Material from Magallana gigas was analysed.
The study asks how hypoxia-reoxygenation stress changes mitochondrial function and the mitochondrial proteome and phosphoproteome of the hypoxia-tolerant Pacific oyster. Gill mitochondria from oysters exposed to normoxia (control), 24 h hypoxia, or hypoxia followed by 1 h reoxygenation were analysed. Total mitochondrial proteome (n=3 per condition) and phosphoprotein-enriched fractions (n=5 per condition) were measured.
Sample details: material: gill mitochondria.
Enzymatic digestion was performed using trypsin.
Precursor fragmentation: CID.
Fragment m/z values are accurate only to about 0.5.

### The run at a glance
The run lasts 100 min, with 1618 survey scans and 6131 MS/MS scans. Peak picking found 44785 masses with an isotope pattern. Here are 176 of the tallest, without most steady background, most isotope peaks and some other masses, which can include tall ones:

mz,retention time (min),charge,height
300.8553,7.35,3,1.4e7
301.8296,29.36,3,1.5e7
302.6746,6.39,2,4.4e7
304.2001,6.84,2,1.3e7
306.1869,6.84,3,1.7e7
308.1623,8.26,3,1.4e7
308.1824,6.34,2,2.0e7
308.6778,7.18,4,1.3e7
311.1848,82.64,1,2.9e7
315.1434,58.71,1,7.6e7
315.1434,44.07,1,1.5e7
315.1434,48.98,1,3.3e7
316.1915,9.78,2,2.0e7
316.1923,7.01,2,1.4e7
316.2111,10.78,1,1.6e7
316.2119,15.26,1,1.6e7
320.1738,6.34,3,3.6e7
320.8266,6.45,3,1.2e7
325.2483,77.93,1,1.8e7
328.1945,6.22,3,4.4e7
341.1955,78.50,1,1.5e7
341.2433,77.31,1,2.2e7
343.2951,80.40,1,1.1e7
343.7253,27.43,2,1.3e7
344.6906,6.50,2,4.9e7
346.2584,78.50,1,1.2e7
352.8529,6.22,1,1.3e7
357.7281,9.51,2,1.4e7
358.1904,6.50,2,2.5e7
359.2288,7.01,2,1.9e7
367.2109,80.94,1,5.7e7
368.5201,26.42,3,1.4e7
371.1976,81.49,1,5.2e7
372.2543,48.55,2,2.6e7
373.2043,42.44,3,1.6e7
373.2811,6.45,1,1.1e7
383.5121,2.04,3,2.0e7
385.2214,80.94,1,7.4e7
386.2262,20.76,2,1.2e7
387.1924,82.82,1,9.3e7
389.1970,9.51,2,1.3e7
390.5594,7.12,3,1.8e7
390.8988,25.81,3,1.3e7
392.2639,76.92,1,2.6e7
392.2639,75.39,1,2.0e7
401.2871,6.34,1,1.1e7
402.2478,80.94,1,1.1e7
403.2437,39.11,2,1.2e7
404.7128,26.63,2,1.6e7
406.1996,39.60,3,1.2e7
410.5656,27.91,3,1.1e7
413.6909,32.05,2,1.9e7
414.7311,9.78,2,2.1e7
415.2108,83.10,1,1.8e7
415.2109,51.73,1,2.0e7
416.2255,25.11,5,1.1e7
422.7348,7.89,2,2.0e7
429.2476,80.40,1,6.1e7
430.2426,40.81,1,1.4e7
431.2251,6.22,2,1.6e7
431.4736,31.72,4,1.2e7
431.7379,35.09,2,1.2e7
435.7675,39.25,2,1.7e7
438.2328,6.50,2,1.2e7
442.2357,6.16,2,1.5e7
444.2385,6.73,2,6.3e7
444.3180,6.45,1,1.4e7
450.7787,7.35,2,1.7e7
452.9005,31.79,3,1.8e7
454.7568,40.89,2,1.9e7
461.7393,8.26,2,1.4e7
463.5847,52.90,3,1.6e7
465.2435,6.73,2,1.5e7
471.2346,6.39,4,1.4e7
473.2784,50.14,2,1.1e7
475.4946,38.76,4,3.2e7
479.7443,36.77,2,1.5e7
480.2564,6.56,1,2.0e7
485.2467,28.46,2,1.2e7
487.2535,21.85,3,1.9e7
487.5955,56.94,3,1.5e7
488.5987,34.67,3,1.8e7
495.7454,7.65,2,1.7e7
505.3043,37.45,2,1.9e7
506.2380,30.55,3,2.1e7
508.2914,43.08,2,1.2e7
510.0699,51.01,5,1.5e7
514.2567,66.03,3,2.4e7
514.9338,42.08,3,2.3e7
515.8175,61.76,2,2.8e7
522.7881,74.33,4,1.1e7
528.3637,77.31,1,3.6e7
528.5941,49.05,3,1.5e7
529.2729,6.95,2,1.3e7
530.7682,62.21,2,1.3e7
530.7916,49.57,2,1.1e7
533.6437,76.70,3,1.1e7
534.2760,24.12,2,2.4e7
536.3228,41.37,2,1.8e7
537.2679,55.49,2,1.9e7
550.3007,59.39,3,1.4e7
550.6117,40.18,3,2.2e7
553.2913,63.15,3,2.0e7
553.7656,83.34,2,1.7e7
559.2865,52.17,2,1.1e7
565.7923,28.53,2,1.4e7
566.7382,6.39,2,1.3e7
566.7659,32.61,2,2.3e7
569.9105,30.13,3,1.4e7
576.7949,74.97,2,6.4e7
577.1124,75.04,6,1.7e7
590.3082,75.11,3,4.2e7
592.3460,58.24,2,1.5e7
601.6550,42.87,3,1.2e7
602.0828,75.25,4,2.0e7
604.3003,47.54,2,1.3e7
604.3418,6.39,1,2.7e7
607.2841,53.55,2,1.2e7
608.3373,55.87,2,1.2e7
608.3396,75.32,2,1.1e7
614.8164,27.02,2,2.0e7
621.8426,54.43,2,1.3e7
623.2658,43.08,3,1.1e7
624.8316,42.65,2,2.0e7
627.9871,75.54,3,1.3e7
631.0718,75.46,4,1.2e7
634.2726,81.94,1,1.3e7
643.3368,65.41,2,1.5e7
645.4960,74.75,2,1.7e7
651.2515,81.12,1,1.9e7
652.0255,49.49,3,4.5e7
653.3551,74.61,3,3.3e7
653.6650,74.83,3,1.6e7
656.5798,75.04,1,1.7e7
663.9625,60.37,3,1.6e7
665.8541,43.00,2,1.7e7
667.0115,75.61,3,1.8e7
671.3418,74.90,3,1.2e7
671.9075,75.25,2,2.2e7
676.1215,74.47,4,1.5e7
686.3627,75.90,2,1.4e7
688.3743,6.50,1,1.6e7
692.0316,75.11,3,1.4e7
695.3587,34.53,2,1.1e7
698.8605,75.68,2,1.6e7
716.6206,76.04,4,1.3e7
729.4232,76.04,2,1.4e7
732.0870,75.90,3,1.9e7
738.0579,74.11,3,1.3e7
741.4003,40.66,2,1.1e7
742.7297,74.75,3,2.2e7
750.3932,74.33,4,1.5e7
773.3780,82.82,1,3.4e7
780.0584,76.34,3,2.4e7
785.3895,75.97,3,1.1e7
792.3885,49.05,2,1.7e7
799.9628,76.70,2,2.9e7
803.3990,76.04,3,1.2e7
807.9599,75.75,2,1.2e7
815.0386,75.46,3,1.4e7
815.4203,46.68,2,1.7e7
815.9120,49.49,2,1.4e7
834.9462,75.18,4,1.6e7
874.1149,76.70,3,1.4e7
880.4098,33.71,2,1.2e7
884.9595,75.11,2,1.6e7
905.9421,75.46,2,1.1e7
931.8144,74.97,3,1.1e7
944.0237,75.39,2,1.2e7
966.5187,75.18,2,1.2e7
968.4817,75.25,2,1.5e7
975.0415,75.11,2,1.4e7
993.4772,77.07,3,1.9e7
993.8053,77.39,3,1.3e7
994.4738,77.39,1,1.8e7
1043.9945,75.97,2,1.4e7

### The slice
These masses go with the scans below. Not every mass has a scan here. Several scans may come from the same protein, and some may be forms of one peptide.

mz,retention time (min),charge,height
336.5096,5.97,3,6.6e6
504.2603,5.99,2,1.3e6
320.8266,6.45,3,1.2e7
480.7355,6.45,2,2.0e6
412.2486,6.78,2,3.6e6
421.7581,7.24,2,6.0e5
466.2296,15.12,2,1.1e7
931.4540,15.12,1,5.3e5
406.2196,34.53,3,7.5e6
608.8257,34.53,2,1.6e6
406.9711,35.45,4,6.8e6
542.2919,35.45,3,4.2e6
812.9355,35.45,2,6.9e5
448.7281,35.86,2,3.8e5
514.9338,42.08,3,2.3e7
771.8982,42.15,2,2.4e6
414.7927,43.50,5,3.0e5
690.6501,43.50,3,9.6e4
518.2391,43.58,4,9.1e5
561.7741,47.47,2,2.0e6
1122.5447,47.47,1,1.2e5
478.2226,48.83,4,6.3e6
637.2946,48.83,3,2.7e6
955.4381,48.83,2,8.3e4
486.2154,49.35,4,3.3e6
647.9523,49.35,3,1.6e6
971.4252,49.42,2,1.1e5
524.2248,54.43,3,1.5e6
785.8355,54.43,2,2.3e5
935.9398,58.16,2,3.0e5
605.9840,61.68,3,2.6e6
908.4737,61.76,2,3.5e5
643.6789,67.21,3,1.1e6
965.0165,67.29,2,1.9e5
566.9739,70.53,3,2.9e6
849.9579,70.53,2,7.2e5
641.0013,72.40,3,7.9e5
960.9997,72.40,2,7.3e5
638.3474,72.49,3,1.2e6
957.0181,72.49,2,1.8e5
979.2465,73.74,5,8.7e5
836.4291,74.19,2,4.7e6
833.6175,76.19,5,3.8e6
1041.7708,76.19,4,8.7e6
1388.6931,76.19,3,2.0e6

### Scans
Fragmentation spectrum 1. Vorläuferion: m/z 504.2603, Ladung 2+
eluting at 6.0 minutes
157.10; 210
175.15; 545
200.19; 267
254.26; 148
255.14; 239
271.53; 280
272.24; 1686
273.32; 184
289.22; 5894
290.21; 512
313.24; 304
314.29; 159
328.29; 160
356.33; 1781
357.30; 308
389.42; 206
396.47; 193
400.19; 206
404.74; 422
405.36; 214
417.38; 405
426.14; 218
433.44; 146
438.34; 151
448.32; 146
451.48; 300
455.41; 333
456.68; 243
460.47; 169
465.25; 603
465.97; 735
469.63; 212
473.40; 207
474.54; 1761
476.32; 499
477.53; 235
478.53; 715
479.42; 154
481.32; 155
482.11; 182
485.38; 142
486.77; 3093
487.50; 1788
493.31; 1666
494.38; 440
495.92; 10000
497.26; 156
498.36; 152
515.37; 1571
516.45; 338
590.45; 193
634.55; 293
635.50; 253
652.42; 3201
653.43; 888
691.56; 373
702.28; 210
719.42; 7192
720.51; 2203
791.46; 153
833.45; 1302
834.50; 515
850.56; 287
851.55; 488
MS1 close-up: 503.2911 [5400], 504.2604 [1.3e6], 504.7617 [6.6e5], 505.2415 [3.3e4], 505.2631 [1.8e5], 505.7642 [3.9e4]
Rank 1: AQRHPENR (99%)
Protein: Saccharopine dehydrogenase (NAD(+), L-glutamate-forming) (A0A8W8LL21, Magallana gigas)
Marked peaks: 157.10 -> y1-H2O, 175.15 -> y1, 200.19 -> b2, 272.24 -> y2-NH3, 289.22 -> y2, 356.33 -> b3, 357.30 -> b3 isotope, 400.19 -> y3-H2O, 404.74 -> y6++, 476.32 -> b4-NH3, 493.31 -> b4, 494.38 -> b4 isotope, 515.37 -> y4, 516.45 -> y4 isotope, 652.42 -> y5, 653.43 -> y5 isotope, 702.28 -> b6-NH3, 719.42 -> b6, 720.51 -> b6 isotope, 833.45 -> b7, 834.50 -> b7 isotope

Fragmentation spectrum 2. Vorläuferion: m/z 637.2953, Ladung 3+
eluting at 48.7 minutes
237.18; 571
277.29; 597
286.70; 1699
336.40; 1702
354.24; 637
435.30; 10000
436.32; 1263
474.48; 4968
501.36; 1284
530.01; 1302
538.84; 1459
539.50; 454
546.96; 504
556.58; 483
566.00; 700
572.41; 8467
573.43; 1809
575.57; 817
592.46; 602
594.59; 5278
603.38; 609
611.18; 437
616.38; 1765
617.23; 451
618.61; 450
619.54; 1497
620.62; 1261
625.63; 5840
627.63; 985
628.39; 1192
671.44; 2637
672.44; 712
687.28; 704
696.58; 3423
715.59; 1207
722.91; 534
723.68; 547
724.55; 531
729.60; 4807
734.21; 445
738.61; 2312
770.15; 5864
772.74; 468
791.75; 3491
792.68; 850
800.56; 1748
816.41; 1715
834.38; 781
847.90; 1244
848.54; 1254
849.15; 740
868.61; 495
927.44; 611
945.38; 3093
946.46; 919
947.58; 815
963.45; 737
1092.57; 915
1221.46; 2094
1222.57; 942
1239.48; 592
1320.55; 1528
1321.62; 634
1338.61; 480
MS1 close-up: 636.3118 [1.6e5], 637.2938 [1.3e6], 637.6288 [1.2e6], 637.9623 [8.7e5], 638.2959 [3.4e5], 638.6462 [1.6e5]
Rank 1: EGGKFDAEEFEVHPYR (99%)
Protein: Saccharopine dehydrogenase (NAD(+), L-glutamate-forming) (A0A8W8LL21, Magallana gigas)
Marked peaks: 286.70 -> y4++, 336.40 -> y5++, 354.24 -> b4-H2O, 435.30 -> y3, 436.32 -> y3 isotope, 474.48 -> y7++, 501.36 -> b5-H2O, 530.01 -> y8-H2O++, 538.84 -> y8++, 546.96 -> b10-H2O++, 572.41 -> y4, 573.43 -> y4 isotope, 575.57 -> y14+++, 594.59 -> y15+++ or y9-H2O++, 603.38 -> y9++, 616.38 -> b6-H2O, 671.44 -> y5, 672.44 -> y5 isotope, 696.58 -> y11++, 729.60 -> b13-H2O++, 738.61 -> b13++, 770.15 -> y12++, 800.56 -> y6, 816.41 -> b8-H2O, 834.38 -> b8, 868.61 -> b15++, 963.45 -> b9, 1092.57 -> b10-H2O, 1239.48 -> b11, 1338.61 -> b12

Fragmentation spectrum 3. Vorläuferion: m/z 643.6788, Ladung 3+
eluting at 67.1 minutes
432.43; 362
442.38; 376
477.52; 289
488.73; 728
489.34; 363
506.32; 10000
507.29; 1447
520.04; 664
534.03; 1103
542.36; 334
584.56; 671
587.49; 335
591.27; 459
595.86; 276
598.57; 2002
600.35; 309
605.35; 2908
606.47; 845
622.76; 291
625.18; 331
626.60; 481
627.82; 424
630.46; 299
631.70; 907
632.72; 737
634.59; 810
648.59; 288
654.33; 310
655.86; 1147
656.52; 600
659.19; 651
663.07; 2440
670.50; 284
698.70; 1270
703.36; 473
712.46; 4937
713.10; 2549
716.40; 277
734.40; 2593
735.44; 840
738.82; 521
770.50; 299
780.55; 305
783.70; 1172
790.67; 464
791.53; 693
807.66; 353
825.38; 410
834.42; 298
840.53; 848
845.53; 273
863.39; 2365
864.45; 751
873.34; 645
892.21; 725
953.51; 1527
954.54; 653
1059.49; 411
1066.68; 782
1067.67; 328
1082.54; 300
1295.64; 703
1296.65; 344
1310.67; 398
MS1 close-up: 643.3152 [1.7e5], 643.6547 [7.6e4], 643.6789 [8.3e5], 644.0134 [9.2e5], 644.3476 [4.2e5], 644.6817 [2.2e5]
Rank 1: LKAIEDLGLLEEVPM(+15.99)DK (99%)
Protein: a variant or close relative of Saccharopine dehydrogenase (NAD(+), L-glutamate-forming) (A0A8W8LL21, Magallana gigas)
Marked peaks: 477.52 -> b9++, 488.73 -> y8++, 506.32 -> y4, 507.29 -> y4 isotope, 534.03 -> b10++, 598.57 -> b11++, 605.35 -> y5, 606.47 -> y5 isotope, 630.46 -> y11++, 663.07 -> b12++, 670.50 -> b6, 712.46 -> b13++, 716.40 -> y6-H2O, 734.40 -> y6, 735.44 -> y6 isotope, 840.53 -> b8, 863.39 -> y7, 864.45 -> y7 isotope, 892.21 -> b16++, 953.51 -> b9, 954.54 -> b9 isotope, 1066.68 -> b10, 1067.67 -> b10 isotope

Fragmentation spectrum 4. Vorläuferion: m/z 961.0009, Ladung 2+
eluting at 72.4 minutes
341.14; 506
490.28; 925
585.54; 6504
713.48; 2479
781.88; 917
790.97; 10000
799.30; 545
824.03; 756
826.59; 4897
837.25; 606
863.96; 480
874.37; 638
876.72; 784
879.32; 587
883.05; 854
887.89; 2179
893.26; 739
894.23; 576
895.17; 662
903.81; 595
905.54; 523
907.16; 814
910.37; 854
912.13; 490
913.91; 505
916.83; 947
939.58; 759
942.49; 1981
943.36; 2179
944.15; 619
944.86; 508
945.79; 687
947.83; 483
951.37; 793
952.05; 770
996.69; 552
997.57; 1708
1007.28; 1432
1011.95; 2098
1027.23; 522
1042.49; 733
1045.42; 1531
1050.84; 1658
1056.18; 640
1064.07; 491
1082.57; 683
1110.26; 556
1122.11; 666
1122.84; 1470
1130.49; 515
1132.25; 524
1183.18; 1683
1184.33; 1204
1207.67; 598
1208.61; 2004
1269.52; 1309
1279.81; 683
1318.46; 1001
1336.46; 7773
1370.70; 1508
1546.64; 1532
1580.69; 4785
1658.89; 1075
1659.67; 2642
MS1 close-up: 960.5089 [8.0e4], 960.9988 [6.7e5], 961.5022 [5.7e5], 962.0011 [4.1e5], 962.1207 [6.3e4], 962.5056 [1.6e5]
Rank 1: GVLAPLTM(+15.99)DMYQPILSR (99%)
Protein: a variant or close relative of Saccharopine dehydrogenase (NAD(+), L-glutamate-forming) (A0A8W8LL21, Magallana gigas)
Marked peaks: 341.14 -> b4, 585.54 -> y5, 713.48 -> y6, 781.88 -> y13-H2O++, 790.97 -> y13++, 799.30 -> b8, 826.59 -> y14++, 883.05 -> y15++, 952.05 -> precursor-H2O++, 1007.28 -> y8, 1045.42 -> b10, 1208.61 -> b11, 1269.52 -> y10, 1318.46 -> b12-H2O, 1336.46 -> b12, 1370.70 -> y11, 1546.64 -> b14, 1580.69 -> y13, 1659.67 -> b15

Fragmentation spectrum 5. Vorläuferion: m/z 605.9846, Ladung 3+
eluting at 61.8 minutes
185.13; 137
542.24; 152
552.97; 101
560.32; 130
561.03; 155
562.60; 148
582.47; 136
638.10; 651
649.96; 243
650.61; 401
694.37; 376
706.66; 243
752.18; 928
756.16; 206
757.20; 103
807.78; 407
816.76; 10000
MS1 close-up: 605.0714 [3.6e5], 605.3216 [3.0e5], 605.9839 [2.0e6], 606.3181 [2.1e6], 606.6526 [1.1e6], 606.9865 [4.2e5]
Rank 1: AIEDLGLLEEVPM(+15.99)DKK (90%)
Protein: a variant or close relative of Saccharopine dehydrogenase (NAD(+), L-glutamate-forming) (A0A8W8LL21, Magallana gigas)
Marked peaks: 185.13 -> b2, 542.24 -> b5, 638.10 -> y11++, 752.18 -> y13++, 816.76 -> y14++

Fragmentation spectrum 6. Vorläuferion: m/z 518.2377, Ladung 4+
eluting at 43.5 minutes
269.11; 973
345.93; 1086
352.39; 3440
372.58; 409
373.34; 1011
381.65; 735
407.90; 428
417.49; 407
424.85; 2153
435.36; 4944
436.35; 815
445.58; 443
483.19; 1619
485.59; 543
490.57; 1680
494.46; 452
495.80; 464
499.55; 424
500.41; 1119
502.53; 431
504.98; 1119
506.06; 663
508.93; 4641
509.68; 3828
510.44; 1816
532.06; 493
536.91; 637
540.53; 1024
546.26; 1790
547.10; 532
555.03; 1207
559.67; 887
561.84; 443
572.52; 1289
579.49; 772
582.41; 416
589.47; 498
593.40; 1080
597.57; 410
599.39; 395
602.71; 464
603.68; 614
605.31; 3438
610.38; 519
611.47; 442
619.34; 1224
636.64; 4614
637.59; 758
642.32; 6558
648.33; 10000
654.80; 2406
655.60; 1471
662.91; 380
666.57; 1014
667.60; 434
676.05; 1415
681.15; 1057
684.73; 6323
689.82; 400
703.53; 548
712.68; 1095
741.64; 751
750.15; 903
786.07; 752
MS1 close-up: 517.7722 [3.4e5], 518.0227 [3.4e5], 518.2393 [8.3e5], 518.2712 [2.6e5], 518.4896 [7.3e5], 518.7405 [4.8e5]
Rank 1: KEGGKFDAEEFEMHPYR (99%)
Protein: a variant or close relative of Saccharopine dehydrogenase (NAD(+), L-glutamate-forming) (A0A8W8LL21, Magallana gigas)
Marked peaks: 352.39 -> y5++, 435.36 -> y3, 436.35 -> y3 isotope, 490.57 -> y7++, 500.41 -> b5, 555.03 -> y8++, 572.52 -> y4, 605.31 -> y15+++, 619.34 -> y9++, 648.33 -> y16+++, 654.80 -> y10++, 684.73 -> b12++, 712.68 -> y11++, 750.15 -> b13++, 786.07 -> y12++

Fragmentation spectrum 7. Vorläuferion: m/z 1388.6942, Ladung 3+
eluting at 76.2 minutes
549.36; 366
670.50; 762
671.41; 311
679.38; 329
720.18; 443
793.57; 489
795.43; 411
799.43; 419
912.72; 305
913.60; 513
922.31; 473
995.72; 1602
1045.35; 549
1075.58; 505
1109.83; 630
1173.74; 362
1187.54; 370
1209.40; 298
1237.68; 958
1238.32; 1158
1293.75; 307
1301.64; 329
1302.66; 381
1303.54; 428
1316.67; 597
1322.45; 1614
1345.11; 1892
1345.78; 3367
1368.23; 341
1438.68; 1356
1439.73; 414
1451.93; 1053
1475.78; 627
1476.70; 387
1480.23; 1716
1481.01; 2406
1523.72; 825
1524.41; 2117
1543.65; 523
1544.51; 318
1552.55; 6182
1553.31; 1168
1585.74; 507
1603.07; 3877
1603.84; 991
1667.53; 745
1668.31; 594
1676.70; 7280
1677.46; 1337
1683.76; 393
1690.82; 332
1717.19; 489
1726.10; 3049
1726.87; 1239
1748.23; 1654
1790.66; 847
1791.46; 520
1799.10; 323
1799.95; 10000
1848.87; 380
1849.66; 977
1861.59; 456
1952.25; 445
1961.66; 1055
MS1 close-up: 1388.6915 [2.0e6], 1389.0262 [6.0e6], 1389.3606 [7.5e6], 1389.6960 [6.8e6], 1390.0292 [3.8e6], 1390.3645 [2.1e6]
Rank 1: SIGPLVFVFTGSGNVSQGAQEVFQEFPHEYIEPESLPK (99%)
Protein: Saccharopine dehydrogenase (NAD(+), L-glutamate-forming) (A0A8W8LL21, Magallana gigas)
Marked peaks: 549.36 -> b6-H2O, 670.50 -> y6, 793.57 -> y13++, 795.43 -> b8-H2O, 799.43 -> y7, 995.72 -> y16++, 1075.58 -> y9, 1109.83 -> y18++, 1173.74 -> y19++, 1209.40 -> y20++, 1237.68 -> y21++, 1301.64 -> y22++, 1322.45 -> y36+++, 1345.11 -> y23++, 1438.68 -> y12, 1439.73 -> y12 isotope, 1451.93 -> y25++, 1475.78 -> b15, 1476.70 -> b15 isotope, 1480.23 -> y26++, 1481.01 -> b28++, 1523.72 -> y27++, 1552.55 -> y28++, 1585.74 -> y13, 1603.07 -> y29++, 1676.70 -> y30++, 1690.82 -> b17, 1726.10 -> y31++, 1748.23 -> b32++, 1790.66 -> y32-H2O++, 1848.87 -> y33++

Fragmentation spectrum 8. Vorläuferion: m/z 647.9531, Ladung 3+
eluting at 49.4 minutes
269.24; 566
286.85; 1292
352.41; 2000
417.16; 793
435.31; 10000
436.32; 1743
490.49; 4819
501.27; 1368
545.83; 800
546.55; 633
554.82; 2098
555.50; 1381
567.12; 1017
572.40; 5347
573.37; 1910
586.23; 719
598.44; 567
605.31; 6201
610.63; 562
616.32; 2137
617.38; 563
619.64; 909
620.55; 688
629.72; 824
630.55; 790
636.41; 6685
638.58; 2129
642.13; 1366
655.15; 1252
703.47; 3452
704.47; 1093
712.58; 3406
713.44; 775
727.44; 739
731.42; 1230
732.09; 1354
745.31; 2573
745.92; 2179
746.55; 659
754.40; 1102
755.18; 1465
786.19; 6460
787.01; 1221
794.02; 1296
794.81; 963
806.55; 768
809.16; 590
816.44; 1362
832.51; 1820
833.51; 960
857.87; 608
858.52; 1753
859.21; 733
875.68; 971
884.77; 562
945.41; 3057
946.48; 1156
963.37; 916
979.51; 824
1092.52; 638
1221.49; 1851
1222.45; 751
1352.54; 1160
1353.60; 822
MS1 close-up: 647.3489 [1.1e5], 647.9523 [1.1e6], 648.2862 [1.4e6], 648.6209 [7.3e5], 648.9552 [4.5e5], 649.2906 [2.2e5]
Relative to scan 6, the neutral mass is about 128.08 Da lighter. Shared peaks include that scan's y5++, y7++, y8++, y9++, y10++, y11++, y12++ and y15+++.
Rank 1: EGGKFDAEEFEMHPYR (99%)
Protein: a variant or close relative of Saccharopine dehydrogenase (NAD(+), L-glutamate-forming) (A0A8W8LL21, Magallana gigas)
Marked peaks: 286.85 -> y4++, 352.41 -> y5++, 435.31 -> y3, 436.32 -> y3 isotope, 490.49 -> y7++, 501.27 -> b5-H2O, 545.83 -> y8-H2O++, 554.82 -> y8++, 567.12 -> y13+++, 572.40 -> y4, 573.37 -> y4 isotope, 586.23 -> y14+++, 605.31 -> y15+++, 616.32 -> b6-H2O, 619.64 -> y9++, 642.13 -> precursor-H2O+++, 655.15 -> y10++, 703.47 -> y5, 704.47 -> y5 isotope, 712.58 -> y11++, 745.31 -> b13-H2O++, 754.40 -> b13++, 786.19 -> y12++, 794.02 -> b14-H2O++, 816.44 -> b8-H2O, 832.51 -> y6, 833.51 -> y6 isotope, 875.68 -> b15-H2O++, 884.77 -> b15++, 945.41 -> b9-H2O, 946.48 -> b9-H2O isotope, 963.37 -> b9, 979.51 -> y7, 1092.52 -> b10-H2O

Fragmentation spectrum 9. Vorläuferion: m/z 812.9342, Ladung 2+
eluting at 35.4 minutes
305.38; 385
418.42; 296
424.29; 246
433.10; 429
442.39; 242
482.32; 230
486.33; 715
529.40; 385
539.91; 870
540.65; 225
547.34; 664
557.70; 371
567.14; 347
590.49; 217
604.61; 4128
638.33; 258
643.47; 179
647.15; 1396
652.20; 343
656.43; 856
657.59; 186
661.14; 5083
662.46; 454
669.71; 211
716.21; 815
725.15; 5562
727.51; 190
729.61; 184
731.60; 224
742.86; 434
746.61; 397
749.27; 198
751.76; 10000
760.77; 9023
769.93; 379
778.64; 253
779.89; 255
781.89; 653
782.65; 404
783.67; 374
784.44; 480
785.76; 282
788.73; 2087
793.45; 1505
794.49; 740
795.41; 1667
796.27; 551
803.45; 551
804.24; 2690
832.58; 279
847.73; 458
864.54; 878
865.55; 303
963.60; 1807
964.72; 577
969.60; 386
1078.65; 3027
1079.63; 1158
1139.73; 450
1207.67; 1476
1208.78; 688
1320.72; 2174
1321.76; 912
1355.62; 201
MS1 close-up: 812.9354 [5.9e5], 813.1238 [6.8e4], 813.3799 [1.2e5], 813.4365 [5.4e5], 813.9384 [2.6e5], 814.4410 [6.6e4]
Rank 1: LRSEGLHAVDEIKAS (99%)
Protein: Saccharopine dehydrogenase (NAD(+), L-glutamate-forming) (A0A8W8LL21, Magallana gigas)
Marked peaks: 305.38 -> y3, 418.42 -> y4, 486.33 -> b4, 529.40 -> y5-H2O, 539.91 -> b10++, 547.34 -> y5, 604.61 -> b11++, 638.33 -> b6-H2O, 656.43 -> b6, 657.59 -> b6 isotope, 661.14 -> b12++, 662.46 -> y6, 725.15 -> b13++, 760.77 -> b14++, 793.45 -> b7, 794.49 -> b7 isotope, 804.24 -> precursor-H2O++, 832.58 -> y8, 864.54 -> b8, 865.55 -> b8 isotope, 963.60 -> b9, 964.72 -> b9 isotope, 969.60 -> y9, 1078.65 -> b10, 1079.63 -> b10 isotope, 1139.73 -> y11, 1207.67 -> b11, 1208.78 -> b11 isotope, 1320.72 -> b12, 1321.76 -> b12 isotope

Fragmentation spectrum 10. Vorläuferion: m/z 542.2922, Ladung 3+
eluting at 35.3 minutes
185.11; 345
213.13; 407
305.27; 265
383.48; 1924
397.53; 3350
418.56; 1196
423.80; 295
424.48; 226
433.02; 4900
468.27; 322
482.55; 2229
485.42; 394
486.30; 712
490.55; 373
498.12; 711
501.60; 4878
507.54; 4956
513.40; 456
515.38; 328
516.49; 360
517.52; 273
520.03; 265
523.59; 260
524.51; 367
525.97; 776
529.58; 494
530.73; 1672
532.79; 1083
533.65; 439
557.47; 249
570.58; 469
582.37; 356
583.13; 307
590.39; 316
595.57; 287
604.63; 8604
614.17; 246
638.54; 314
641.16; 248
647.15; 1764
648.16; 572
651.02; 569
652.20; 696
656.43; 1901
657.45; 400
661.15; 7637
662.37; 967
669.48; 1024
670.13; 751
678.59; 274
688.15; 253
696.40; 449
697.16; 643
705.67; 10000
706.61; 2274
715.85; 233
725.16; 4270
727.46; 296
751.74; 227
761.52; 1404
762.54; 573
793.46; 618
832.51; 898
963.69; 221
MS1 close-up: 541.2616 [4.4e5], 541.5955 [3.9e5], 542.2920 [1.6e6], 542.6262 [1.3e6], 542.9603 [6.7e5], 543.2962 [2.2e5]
Same neutral mass as scan 9, at another charge and at about the same time. Recurring here: scan 9's b7, b9, b11++, b12++, b13++, y3, y6 and y8.
Rank 1: LRSEGLHAVDEIKAS (99%)
Protein: Saccharopine dehydrogenase (NAD(+), L-glutamate-forming) (A0A8W8LL21, Magallana gigas)
Marked peaks: 305.27 -> y3, 397.53 -> b7++, 433.02 -> b8++, 468.27 -> b4-H2O, 482.55 -> b9++, 485.42 -> y9++, 486.30 -> b4, 507.54 -> b14+++, 530.73 -> b10-H2O++, 532.79 -> y10-H2O++, 604.63 -> b11++, 656.43 -> b6, 657.45 -> b6 isotope, 661.15 -> b12++, 662.37 -> y6, 669.48 -> y13-H2O++, 678.59 -> y13++, 725.16 -> b13++, 761.52 -> y7, 762.54 -> y7 isotope, 793.46 -> b7, 832.51 -> y8, 963.69 -> b9

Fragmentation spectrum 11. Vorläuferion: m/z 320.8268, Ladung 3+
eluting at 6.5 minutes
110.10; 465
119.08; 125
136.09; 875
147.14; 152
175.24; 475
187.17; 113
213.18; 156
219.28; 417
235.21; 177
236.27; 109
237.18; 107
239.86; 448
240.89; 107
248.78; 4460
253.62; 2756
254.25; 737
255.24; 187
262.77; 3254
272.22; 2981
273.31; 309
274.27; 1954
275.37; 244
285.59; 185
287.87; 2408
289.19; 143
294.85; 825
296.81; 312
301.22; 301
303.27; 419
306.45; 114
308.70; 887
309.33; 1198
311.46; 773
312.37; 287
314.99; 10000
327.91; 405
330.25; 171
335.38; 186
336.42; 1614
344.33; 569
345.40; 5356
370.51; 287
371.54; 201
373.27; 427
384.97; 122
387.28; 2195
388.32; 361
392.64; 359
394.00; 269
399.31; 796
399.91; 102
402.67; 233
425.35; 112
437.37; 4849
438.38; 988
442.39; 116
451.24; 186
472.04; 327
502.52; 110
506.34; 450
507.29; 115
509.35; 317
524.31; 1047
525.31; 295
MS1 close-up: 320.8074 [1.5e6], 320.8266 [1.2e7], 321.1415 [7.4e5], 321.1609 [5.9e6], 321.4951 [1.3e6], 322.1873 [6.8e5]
Rank 1: RDDHYVR (99%)
Protein: Saccharopine dehydrogenase (NAD(+), L-glutamate-forming) (A0A8W8LL21, Magallana gigas)
Marked peaks: 110.10 -> immonium H, 136.09 -> immonium Y, 175.24 -> y1, 253.62 -> b4-H2O++, 262.77 -> b4++, 272.22 -> b2, 274.27 -> y2, 287.87 -> y4++, 314.99 -> precursor-H2O+++, 336.42 -> y5-H2O++, 344.33 -> b5++, 345.40 -> y5++, 387.28 -> b3, 388.32 -> b3 isotope, 437.37 -> y3, 438.38 -> y3 isotope, 506.34 -> b4-H2O, 507.29 -> b4-H2O isotope, 524.31 -> b4, 525.31 -> b4 isotope

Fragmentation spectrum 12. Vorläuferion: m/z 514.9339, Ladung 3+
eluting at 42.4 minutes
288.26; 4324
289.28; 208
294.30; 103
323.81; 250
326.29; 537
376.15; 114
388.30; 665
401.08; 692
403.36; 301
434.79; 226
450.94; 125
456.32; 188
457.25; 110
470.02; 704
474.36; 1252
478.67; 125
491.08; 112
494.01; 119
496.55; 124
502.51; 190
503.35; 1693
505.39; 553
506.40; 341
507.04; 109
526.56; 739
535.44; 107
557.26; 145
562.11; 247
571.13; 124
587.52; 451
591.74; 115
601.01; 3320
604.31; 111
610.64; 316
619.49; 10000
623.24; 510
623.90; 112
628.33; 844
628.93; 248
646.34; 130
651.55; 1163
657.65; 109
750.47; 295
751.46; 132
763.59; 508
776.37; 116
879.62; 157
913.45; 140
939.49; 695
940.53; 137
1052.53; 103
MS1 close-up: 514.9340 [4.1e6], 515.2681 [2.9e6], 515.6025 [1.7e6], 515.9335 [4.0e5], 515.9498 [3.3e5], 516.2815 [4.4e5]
Rank 1: QLTPSHEYIADLR (99%)
Protein: Saccharopine dehydrogenase (NAD(+), L-glutamate-forming) (A0A8W8LL21, Magallana gigas)
Marked peaks: 288.26 -> y2, 323.81 -> b6-H2O++, 326.29 -> b3-NH3, 388.30 -> b7-H2O++, 403.36 -> y3, 474.36 -> y4, 587.52 -> y5, 601.01 -> y10++, 619.49 -> b11-H2O++, 628.33 -> b11++, 651.55 -> y11++, 750.47 -> y6, 751.46 -> y6 isotope, 939.49 -> b8-NH3, 940.53 -> b8-NH3 isotope

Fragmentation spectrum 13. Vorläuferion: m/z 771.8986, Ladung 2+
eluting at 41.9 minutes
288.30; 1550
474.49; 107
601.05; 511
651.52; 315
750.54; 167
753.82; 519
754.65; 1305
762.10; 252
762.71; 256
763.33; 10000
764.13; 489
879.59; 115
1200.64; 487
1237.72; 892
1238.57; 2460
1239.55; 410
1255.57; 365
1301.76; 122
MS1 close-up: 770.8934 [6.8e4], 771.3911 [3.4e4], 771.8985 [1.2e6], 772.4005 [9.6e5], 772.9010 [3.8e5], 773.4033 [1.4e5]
The same neutral mass as scan 12, at another charge and at about the same time. Shared peaks include scan 12's y2, y4, y6, y10++ and y11++.
Rank 1: QLTPSHEYIADLR (99%)
Protein: Saccharopine dehydrogenase (NAD(+), L-glutamate-forming) (A0A8W8LL21, Magallana gigas)
Marked peaks: 288.30 -> y2, 474.49 -> y4, 601.05 -> y10++, 651.52 -> y11++, 750.54 -> y6, 763.33 -> precursor-H2O++, 879.59 -> y7, 1200.64 -> y10, 1237.72 -> b11-H2O, 1238.57 -> b11-NH3, 1239.55 -> b11-NH3 isotope, 1255.57 -> b11, 1301.76 -> y11

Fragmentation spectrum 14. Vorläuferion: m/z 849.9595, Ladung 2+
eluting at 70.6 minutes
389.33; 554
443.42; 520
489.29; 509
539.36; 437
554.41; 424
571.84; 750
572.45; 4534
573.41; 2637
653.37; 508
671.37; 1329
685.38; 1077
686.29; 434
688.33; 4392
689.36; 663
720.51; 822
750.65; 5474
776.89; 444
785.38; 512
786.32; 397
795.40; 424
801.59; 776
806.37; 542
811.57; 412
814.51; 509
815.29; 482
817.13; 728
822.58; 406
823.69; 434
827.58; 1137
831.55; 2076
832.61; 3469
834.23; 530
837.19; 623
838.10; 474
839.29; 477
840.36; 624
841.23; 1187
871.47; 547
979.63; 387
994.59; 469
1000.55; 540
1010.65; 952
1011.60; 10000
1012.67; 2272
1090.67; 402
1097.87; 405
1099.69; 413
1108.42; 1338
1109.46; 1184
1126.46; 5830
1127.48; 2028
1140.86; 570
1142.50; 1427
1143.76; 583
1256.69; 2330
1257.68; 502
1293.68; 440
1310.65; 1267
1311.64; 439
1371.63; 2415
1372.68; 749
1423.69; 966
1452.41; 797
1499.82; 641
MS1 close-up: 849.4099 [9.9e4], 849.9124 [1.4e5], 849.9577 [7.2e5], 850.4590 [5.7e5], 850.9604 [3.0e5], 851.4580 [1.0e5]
Rank 1: AQKDNMPLLDAIIEK (99%)
Protein: Saccharopine dehydrogenase (NAD(+), L-glutamate-forming) (A0A8W8LL21, Magallana gigas)
Marked peaks: 389.33 -> y3, 539.36 -> b5-H2O, 571.84 -> y10++, 671.37 -> b6-NH3 or y6-NH3, 688.33 -> y6 or b6, 750.65 -> y13++, 785.38 -> b7, 801.59 -> y7, 814.51 -> y14++, 841.23 -> precursor-H2O++, 1011.60 -> y9, 1012.67 -> y9 isotope, 1108.42 -> b10-H2O, 1109.46 -> b10-H2O isotope, 1126.46 -> b10, 1127.48 -> b10 isotope, 1142.50 -> y10, 1256.69 -> y11, 1257.68 -> y11 isotope, 1293.68 -> b12-NH3, 1310.65 -> b12, 1311.64 -> b12 isotope, 1371.63 -> y12, 1372.68 -> y12 isotope, 1423.69 -> b13, 1499.82 -> y13

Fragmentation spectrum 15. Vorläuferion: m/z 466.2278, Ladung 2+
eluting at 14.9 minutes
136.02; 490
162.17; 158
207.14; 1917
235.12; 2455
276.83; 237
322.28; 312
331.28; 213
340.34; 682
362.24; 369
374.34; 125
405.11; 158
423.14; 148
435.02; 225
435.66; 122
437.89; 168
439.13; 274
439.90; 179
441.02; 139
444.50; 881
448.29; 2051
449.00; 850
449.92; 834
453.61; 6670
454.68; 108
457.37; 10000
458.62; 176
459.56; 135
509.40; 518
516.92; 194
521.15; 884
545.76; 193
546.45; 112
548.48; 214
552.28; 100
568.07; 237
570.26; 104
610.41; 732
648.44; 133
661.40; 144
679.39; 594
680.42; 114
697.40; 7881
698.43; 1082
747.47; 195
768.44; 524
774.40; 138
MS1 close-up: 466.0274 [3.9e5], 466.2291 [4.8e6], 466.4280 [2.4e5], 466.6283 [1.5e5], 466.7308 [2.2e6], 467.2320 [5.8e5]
Rank 1: YASTFSQK (99%)
Protein: Saccharopine dehydrogenase (NAD(+), L-glutamate-forming) (A0A8W8LL21, Magallana gigas)
Marked peaks: 207.14 -> a2, 235.12 -> b2, 322.28 -> b3, 340.34 -> y6-H2O++, 362.24 -> y3, 457.37 -> precursor-H2O++, 509.40 -> y4, 610.41 -> y5, 679.39 -> y6-H2O, 697.40 -> y6, 698.43 -> y6 isotope

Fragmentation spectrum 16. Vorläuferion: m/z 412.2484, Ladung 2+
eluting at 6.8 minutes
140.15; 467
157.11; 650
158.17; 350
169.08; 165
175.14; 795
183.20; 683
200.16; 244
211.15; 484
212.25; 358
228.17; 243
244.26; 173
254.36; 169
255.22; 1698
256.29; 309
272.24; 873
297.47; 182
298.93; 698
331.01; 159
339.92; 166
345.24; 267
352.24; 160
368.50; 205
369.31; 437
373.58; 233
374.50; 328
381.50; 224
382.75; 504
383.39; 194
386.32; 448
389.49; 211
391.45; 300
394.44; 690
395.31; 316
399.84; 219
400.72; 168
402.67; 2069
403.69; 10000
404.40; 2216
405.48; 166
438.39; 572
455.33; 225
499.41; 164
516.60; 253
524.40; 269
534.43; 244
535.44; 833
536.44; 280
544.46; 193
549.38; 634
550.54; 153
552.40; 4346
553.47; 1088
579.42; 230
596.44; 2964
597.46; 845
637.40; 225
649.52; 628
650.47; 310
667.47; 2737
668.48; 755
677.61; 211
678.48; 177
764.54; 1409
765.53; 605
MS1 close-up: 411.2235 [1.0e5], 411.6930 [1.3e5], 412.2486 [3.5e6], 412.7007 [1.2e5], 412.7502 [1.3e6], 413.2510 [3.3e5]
Rank 1: RAPLNPR (99%)
Protein: Saccharopine dehydrogenase (NAD(+), L-glutamate-forming) (A0A8W8LL21, Magallana gigas)
Marked peaks: 175.14 -> y1, 200.16 -> a2, 211.15 -> b2-NH3, 228.17 -> b2, 255.22 -> y2-NH3, 272.24 -> y2, 369.31 -> y3-NH3, 386.32 -> y3, 403.69 -> precursor-H2O++, 438.39 -> b4, 524.40 -> a5, 534.43 -> b5-H2O, 535.44 -> b5-NH3, 536.44 -> b5-NH3 isotope, 552.40 -> b5, 553.47 -> b5 isotope, 579.42 -> y5-NH3, 596.44 -> y5, 597.46 -> y5 isotope, 667.47 -> y6, 668.48 -> y6 isotope

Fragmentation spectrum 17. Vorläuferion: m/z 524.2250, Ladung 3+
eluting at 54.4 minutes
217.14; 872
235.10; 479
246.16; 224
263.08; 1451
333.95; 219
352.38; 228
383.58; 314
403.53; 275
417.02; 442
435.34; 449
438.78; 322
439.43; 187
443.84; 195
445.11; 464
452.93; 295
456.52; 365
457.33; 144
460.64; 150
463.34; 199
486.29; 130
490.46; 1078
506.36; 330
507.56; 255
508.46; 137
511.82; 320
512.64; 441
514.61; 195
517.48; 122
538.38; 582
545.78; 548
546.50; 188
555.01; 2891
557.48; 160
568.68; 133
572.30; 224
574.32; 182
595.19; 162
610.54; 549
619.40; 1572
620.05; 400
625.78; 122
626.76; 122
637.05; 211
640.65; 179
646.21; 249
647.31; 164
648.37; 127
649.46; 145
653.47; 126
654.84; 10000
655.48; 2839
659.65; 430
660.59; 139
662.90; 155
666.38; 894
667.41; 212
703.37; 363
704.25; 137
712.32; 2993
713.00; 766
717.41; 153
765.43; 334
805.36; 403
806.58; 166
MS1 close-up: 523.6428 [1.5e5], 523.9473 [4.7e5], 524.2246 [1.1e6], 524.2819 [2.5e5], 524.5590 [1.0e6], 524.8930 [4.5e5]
Relative to scan 8, the neutral mass is about 371.18 Da lighter. Shared peaks include scan 8's y4, y5, y7++, y8++, y9++, y10++ and y11++.
Rank 1: FDAEEFEMHPYR (99%)
Protein: a variant or close relative of Saccharopine dehydrogenase (NAD(+), L-glutamate-forming) (A0A8W8LL21, Magallana gigas)
Marked peaks: 235.10 -> a2, 263.08 -> b2, 490.46 -> y7++, 555.01 -> y8++, 572.30 -> y4, 619.40 -> y9++, 654.84 -> y10++, 703.37 -> y5, 704.25 -> y5 isotope, 712.32 -> y11++

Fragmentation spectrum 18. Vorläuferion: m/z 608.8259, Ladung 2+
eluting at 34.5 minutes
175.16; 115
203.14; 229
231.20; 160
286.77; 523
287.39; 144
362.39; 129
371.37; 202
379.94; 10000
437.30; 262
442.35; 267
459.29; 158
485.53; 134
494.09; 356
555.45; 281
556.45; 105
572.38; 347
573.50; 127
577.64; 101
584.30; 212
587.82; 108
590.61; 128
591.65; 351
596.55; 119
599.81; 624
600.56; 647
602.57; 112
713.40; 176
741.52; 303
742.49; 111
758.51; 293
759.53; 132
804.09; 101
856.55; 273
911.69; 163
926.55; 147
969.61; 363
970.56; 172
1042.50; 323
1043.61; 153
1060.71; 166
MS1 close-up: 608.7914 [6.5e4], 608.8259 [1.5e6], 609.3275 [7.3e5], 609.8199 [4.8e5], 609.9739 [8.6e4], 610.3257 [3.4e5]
Rank 1: MVLDGEIQRR (99%)
Protein: Saccharopine dehydrogenase (NAD(+), L-glutamate-forming) (A0A8W8LL21, Magallana gigas)
Marked peaks: 175.16 -> y1, 203.14 -> a2, 379.94 -> y6++, 437.30 -> y7++, 442.35 -> y3-NH3, 494.09 -> y8++, 555.45 -> y4-NH3, 556.45 -> y4-NH3 isotope, 572.38 -> y4, 573.50 -> y4 isotope, 599.81 -> precursor-H2O++, 741.52 -> y6-NH3, 742.49 -> y6-NH3 isotope, 856.55 -> y7-NH3, 969.61 -> y8-NH3, 970.56 -> y8-NH3 isotope, 1042.50 -> b9, 1043.61 -> b9 isotope

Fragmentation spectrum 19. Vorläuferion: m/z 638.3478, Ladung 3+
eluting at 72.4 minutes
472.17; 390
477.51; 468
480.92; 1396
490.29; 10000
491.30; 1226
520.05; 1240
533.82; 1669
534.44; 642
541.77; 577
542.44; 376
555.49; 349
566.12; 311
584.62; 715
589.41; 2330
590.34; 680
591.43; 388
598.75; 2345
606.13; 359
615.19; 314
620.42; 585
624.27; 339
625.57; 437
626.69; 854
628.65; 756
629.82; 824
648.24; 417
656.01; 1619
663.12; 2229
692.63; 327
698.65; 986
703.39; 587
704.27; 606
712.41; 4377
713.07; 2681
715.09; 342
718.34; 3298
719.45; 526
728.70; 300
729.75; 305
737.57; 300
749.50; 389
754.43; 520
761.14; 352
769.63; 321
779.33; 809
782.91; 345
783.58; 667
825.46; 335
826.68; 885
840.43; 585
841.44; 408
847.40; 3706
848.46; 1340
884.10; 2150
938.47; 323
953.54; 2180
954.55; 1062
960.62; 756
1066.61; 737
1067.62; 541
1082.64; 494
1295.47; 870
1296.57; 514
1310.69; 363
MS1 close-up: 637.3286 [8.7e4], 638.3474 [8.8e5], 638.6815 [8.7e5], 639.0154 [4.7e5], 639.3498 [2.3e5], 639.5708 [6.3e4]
Against scan 3, this peptide measures about 15.99 Da lighter. The peaks in common include that scan's b8, b9, b9++, b10, b10++, b11++, b12++ and b13++. Moved by the same mass, divided by the ion's charge: that scan's b16++ to 884.10, y4 to 490.29, y5 to 589.41, y6 to 718.34, y7 to 847.40.
Rank 1: LKAIEDLGLLEEVPMDK (99%)
Protein: a variant or close relative of Saccharopine dehydrogenase (NAD(+), L-glutamate-forming) (A0A8W8LL21, Magallana gigas)
Marked peaks: 477.51 -> b9++, 480.92 -> y8++, 490.29 -> y4, 491.30 -> y4 isotope, 533.82 -> b10++, 555.49 -> b5, 589.41 -> y5, 590.34 -> y5 isotope, 598.75 -> b11++, 663.12 -> b12++, 712.41 -> b13++, 718.34 -> y6, 719.45 -> y6 isotope, 761.14 -> b14++, 783.58 -> b7, 826.68 -> b15++, 840.43 -> b8, 841.44 -> b8 isotope, 847.40 -> y7, 848.46 -> y7 isotope, 884.10 -> b16++, 953.54 -> b9, 954.55 -> b9 isotope, 960.62 -> y8, 1066.61 -> b10, 1067.62 -> b10 isotope

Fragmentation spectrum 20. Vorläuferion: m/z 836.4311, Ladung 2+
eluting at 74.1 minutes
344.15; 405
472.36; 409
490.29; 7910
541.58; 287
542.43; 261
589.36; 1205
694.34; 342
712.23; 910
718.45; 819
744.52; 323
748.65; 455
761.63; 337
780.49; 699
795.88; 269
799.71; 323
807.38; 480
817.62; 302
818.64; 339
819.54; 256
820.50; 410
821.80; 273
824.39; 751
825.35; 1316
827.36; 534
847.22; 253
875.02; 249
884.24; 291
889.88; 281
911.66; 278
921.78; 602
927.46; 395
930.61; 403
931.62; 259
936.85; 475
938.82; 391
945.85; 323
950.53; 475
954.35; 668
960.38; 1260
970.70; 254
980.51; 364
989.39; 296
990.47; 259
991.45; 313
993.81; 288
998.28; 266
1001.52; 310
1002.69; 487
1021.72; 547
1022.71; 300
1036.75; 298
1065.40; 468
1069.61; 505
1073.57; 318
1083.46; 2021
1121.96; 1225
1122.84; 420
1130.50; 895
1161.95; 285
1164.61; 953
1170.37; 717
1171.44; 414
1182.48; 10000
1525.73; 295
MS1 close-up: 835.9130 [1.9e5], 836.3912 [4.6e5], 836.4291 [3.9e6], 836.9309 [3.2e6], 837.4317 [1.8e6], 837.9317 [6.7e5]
Relative to scan 19, the neutral mass is about 241.17 Da lighter. The peaks in common include that scan's y4, y5, y6, y7 and y8. Shifted by that mass: that scan's b9 to 712.23 (b7 here), b10 to 825.35 (b8 here).
Rank 1: AIEDLGLLEEVPMDK (99%)
Protein: a variant or close relative of Saccharopine dehydrogenase (NAD(+), L-glutamate-forming) (A0A8W8LL21, Magallana gigas)
Marked peaks: 490.29 -> y4, 589.36 -> y5, 694.34 -> b7-H2O, 712.23 -> b7, 718.45 -> y6, 807.38 -> b8-H2O, 825.35 -> b8, 827.36 -> precursor-H2O++, 847.22 -> y7, 954.35 -> b9, 960.38 -> y8, 1065.40 -> b10-H2O, 1073.57 -> y9, 1083.46 -> b10, 1130.50 -> y10, 1164.61 -> b11-H2O, 1182.48 -> b11, 1525.73 -> b14

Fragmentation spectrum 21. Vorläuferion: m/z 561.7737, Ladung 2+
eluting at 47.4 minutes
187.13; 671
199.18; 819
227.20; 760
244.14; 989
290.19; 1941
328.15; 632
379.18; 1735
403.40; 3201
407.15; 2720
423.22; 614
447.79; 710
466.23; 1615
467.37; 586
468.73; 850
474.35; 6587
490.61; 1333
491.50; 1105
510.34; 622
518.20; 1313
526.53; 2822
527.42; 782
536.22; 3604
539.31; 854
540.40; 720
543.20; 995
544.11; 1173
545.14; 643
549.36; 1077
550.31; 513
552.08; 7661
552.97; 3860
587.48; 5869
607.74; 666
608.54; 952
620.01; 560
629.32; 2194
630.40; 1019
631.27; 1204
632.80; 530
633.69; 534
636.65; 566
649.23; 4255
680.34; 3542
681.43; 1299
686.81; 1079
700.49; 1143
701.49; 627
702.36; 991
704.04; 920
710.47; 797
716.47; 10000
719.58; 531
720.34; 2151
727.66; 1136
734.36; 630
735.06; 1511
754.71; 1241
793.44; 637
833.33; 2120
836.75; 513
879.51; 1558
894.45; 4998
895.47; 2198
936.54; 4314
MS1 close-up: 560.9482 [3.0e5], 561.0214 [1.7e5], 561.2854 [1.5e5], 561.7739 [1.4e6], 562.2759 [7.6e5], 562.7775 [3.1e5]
Rank 1: DAGYEIALDR (99%)
Protein: Saccharopine dehydrogenase (NAD(+), L-glutamate-forming) (A0A8W8LL21, Magallana gigas)
Marked peaks: 187.13 -> b2, 244.14 -> b3, 290.19 -> y2, 379.18 -> a4, 403.40 -> y3, 407.15 -> b4, 468.73 -> y8++, 474.35 -> y4, 518.20 -> b5-H2O, 536.22 -> b5, 587.48 -> y5, 631.27 -> b6-H2O, 649.23 -> b6, 702.36 -> b7-H2O, 716.47 -> y6, 720.34 -> b7, 833.33 -> b8, 879.51 -> y7, 936.54 -> y8

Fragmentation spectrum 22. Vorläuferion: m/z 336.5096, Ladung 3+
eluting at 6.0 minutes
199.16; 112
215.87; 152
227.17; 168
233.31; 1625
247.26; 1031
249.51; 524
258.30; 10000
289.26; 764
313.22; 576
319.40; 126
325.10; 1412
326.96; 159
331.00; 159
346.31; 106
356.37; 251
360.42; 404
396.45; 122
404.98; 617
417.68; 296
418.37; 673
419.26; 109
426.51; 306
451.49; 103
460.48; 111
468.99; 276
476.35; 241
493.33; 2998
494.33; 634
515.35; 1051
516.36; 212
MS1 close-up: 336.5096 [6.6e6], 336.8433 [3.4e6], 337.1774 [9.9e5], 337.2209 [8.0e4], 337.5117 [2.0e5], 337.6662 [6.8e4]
Same neutral mass as scan 1, at another charge and at about the same time. The peaks in common include that scan's b3, b4, y2, y4 and y6++.
Rank 1: AQRHPENR (99%)
Protein: Saccharopine dehydrogenase (NAD(+), L-glutamate-forming) (A0A8W8LL21, Magallana gigas)
Marked peaks: 247.26 -> b4++, 258.30 -> y4++, 289.26 -> y2, 356.37 -> b3, 360.42 -> b6++, 404.98 -> y6++, 418.37 -> y3, 419.26 -> y3 isotope, 468.99 -> y7++, 476.35 -> b4-NH3, 493.33 -> b4, 494.33 -> b4 isotope, 515.35 -> y4, 516.36 -> y4 isotope

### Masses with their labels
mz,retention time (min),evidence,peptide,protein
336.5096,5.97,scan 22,AQRHPENR,"Saccharopine dehydrogenase (NAD(+), L-glutamate-forming) (A0A8W8LL21)"
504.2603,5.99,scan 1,AQRHPENR,"Saccharopine dehydrogenase (NAD(+), L-glutamate-forming) (A0A8W8LL21)"
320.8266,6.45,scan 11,RDDHYVR,"Saccharopine dehydrogenase (NAD(+), L-glutamate-forming) (A0A8W8LL21)"
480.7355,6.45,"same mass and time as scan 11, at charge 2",RDDHYVR,"Saccharopine dehydrogenase (NAD(+), L-glutamate-forming) (A0A8W8LL21)"
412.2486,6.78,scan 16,RAPLNPR,"Saccharopine dehydrogenase (NAD(+), L-glutamate-forming) (A0A8W8LL21)"
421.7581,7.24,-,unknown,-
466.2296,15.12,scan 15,YASTFSQK,"Saccharopine dehydrogenase (NAD(+), L-glutamate-forming) (A0A8W8LL21)"
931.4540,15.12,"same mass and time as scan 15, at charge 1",YASTFSQK,"Saccharopine dehydrogenase (NAD(+), L-glutamate-forming) (A0A8W8LL21)"
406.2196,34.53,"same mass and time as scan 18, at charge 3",MVLDGEIQRR,"Saccharopine dehydrogenase (NAD(+), L-glutamate-forming) (A0A8W8LL21)"
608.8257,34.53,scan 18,MVLDGEIQRR,"Saccharopine dehydrogenase (NAD(+), L-glutamate-forming) (A0A8W8LL21)"
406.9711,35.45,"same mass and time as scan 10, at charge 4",LRSEGLHAVDEIKAS,"Saccharopine dehydrogenase (NAD(+), L-glutamate-forming) (A0A8W8LL21)"
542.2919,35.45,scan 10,LRSEGLHAVDEIKAS,"Saccharopine dehydrogenase (NAD(+), L-glutamate-forming) (A0A8W8LL21)"
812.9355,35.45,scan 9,LRSEGLHAVDEIKAS,"Saccharopine dehydrogenase (NAD(+), L-glutamate-forming) (A0A8W8LL21)"
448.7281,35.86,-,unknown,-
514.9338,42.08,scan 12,QLTPSHEYIADLR,"Saccharopine dehydrogenase (NAD(+), L-glutamate-forming) (A0A8W8LL21)"
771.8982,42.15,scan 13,QLTPSHEYIADLR,"Saccharopine dehydrogenase (NAD(+), L-glutamate-forming) (A0A8W8LL21)"
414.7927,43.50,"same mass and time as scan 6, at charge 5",KEGGKFDAEEFEMHPYR,"a variant or close relative of Saccharopine dehydrogenase (NAD(+), L-glutamate-forming) (A0A8W8LL21)"
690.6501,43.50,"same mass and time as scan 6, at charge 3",KEGGKFDAEEFEMHPYR,"a variant or close relative of Saccharopine dehydrogenase (NAD(+), L-glutamate-forming) (A0A8W8LL21)"
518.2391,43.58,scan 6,KEGGKFDAEEFEMHPYR,"a variant or close relative of Saccharopine dehydrogenase (NAD(+), L-glutamate-forming) (A0A8W8LL21)"
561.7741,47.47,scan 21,DAGYEIALDR,"Saccharopine dehydrogenase (NAD(+), L-glutamate-forming) (A0A8W8LL21)"
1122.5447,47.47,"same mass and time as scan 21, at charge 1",DAGYEIALDR,"Saccharopine dehydrogenase (NAD(+), L-glutamate-forming) (A0A8W8LL21)"
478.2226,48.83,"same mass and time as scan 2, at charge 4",EGGKFDAEEFEVHPYR,"Saccharopine dehydrogenase (NAD(+), L-glutamate-forming) (A0A8W8LL21)"
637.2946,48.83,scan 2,EGGKFDAEEFEVHPYR,"Saccharopine dehydrogenase (NAD(+), L-glutamate-forming) (A0A8W8LL21)"
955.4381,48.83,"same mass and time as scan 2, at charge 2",EGGKFDAEEFEVHPYR,"Saccharopine dehydrogenase (NAD(+), L-glutamate-forming) (A0A8W8LL21)"
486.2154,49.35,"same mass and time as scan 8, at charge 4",EGGKFDAEEFEMHPYR,"a variant or close relative of Saccharopine dehydrogenase (NAD(+), L-glutamate-forming) (A0A8W8LL21)"
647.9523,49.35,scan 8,EGGKFDAEEFEMHPYR,"a variant or close relative of Saccharopine dehydrogenase (NAD(+), L-glutamate-forming) (A0A8W8LL21)"
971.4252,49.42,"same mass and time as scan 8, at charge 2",EGGKFDAEEFEMHPYR,"a variant or close relative of Saccharopine dehydrogenase (NAD(+), L-glutamate-forming) (A0A8W8LL21)"
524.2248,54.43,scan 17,FDAEEFEMHPYR,"a variant or close relative of Saccharopine dehydrogenase (NAD(+), L-glutamate-forming) (A0A8W8LL21)"
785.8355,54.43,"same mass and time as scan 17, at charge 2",FDAEEFEMHPYR,"a variant or close relative of Saccharopine dehydrogenase (NAD(+), L-glutamate-forming) (A0A8W8LL21)"
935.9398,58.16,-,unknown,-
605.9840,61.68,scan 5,AIEDLGLLEEVPM(+15.99)DKK,"a variant or close relative of Saccharopine dehydrogenase (NAD(+), L-glutamate-forming) (A0A8W8LL21)"
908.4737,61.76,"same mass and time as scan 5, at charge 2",AIEDLGLLEEVPM(+15.99)DKK,"a variant or close relative of Saccharopine dehydrogenase (NAD(+), L-glutamate-forming) (A0A8W8LL21)"
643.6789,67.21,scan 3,LKAIEDLGLLEEVPM(+15.99)DK,"a variant or close relative of Saccharopine dehydrogenase (NAD(+), L-glutamate-forming) (A0A8W8LL21)"
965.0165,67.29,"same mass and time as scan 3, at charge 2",LKAIEDLGLLEEVPM(+15.99)DK,"a variant or close relative of Saccharopine dehydrogenase (NAD(+), L-glutamate-forming) (A0A8W8LL21)"
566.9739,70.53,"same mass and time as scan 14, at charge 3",AQKDNMPLLDAIIEK,"Saccharopine dehydrogenase (NAD(+), L-glutamate-forming) (A0A8W8LL21)"
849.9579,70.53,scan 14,AQKDNMPLLDAIIEK,"Saccharopine dehydrogenase (NAD(+), L-glutamate-forming) (A0A8W8LL21)"
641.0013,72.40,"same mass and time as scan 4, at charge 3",GVLAPLTM(+15.99)DMYQPILSR,"a variant or close relative of Saccharopine dehydrogenase (NAD(+), L-glutamate-forming) (A0A8W8LL21)"
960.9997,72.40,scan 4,GVLAPLTM(+15.99)DMYQPILSR,"a variant or close relative of Saccharopine dehydrogenase (NAD(+), L-glutamate-forming) (A0A8W8LL21)"
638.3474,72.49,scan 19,LKAIEDLGLLEEVPMDK,"a variant or close relative of Saccharopine dehydrogenase (NAD(+), L-glutamate-forming) (A0A8W8LL21)"
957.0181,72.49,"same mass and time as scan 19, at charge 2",LKAIEDLGLLEEVPMDK,"a variant or close relative of Saccharopine dehydrogenase (NAD(+), L-glutamate-forming) (A0A8W8LL21)"
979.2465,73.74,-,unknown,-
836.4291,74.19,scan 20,AIEDLGLLEEVPMDK,"a variant or close relative of Saccharopine dehydrogenase (NAD(+), L-glutamate-forming) (A0A8W8LL21)"
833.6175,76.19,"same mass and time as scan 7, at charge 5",SIGPLVFVFTGSGNVSQGAQEVFQEFPHEYIEPESLPK,"Saccharopine dehydrogenase (NAD(+), L-glutamate-forming) (A0A8W8LL21)"
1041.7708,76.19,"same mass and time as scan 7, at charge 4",SIGPLVFVFTGSGNVSQGAQEVFQEFPHEYIEPESLPK,"Saccharopine dehydrogenase (NAD(+), L-glutamate-forming) (A0A8W8LL21)"
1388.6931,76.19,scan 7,SIGPLVFVFTGSGNVSQGAQEVFQEFPHEYIEPESLPK,"Saccharopine dehydrogenase (NAD(+), L-glutamate-forming) (A0A8W8LL21)"

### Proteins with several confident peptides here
- Scans 1, 2, 3, 4, 5, 6, 7, 8, 9, 10, 11, 12, 13, 14, 15, 16, 17, 18, 19, 20, 21 and 22: 18 peptides of Saccharopine dehydrogenase (NAD(+), L-glutamate-forming) (A0A8W8LL21, Magallana gigas) or of its close relatives.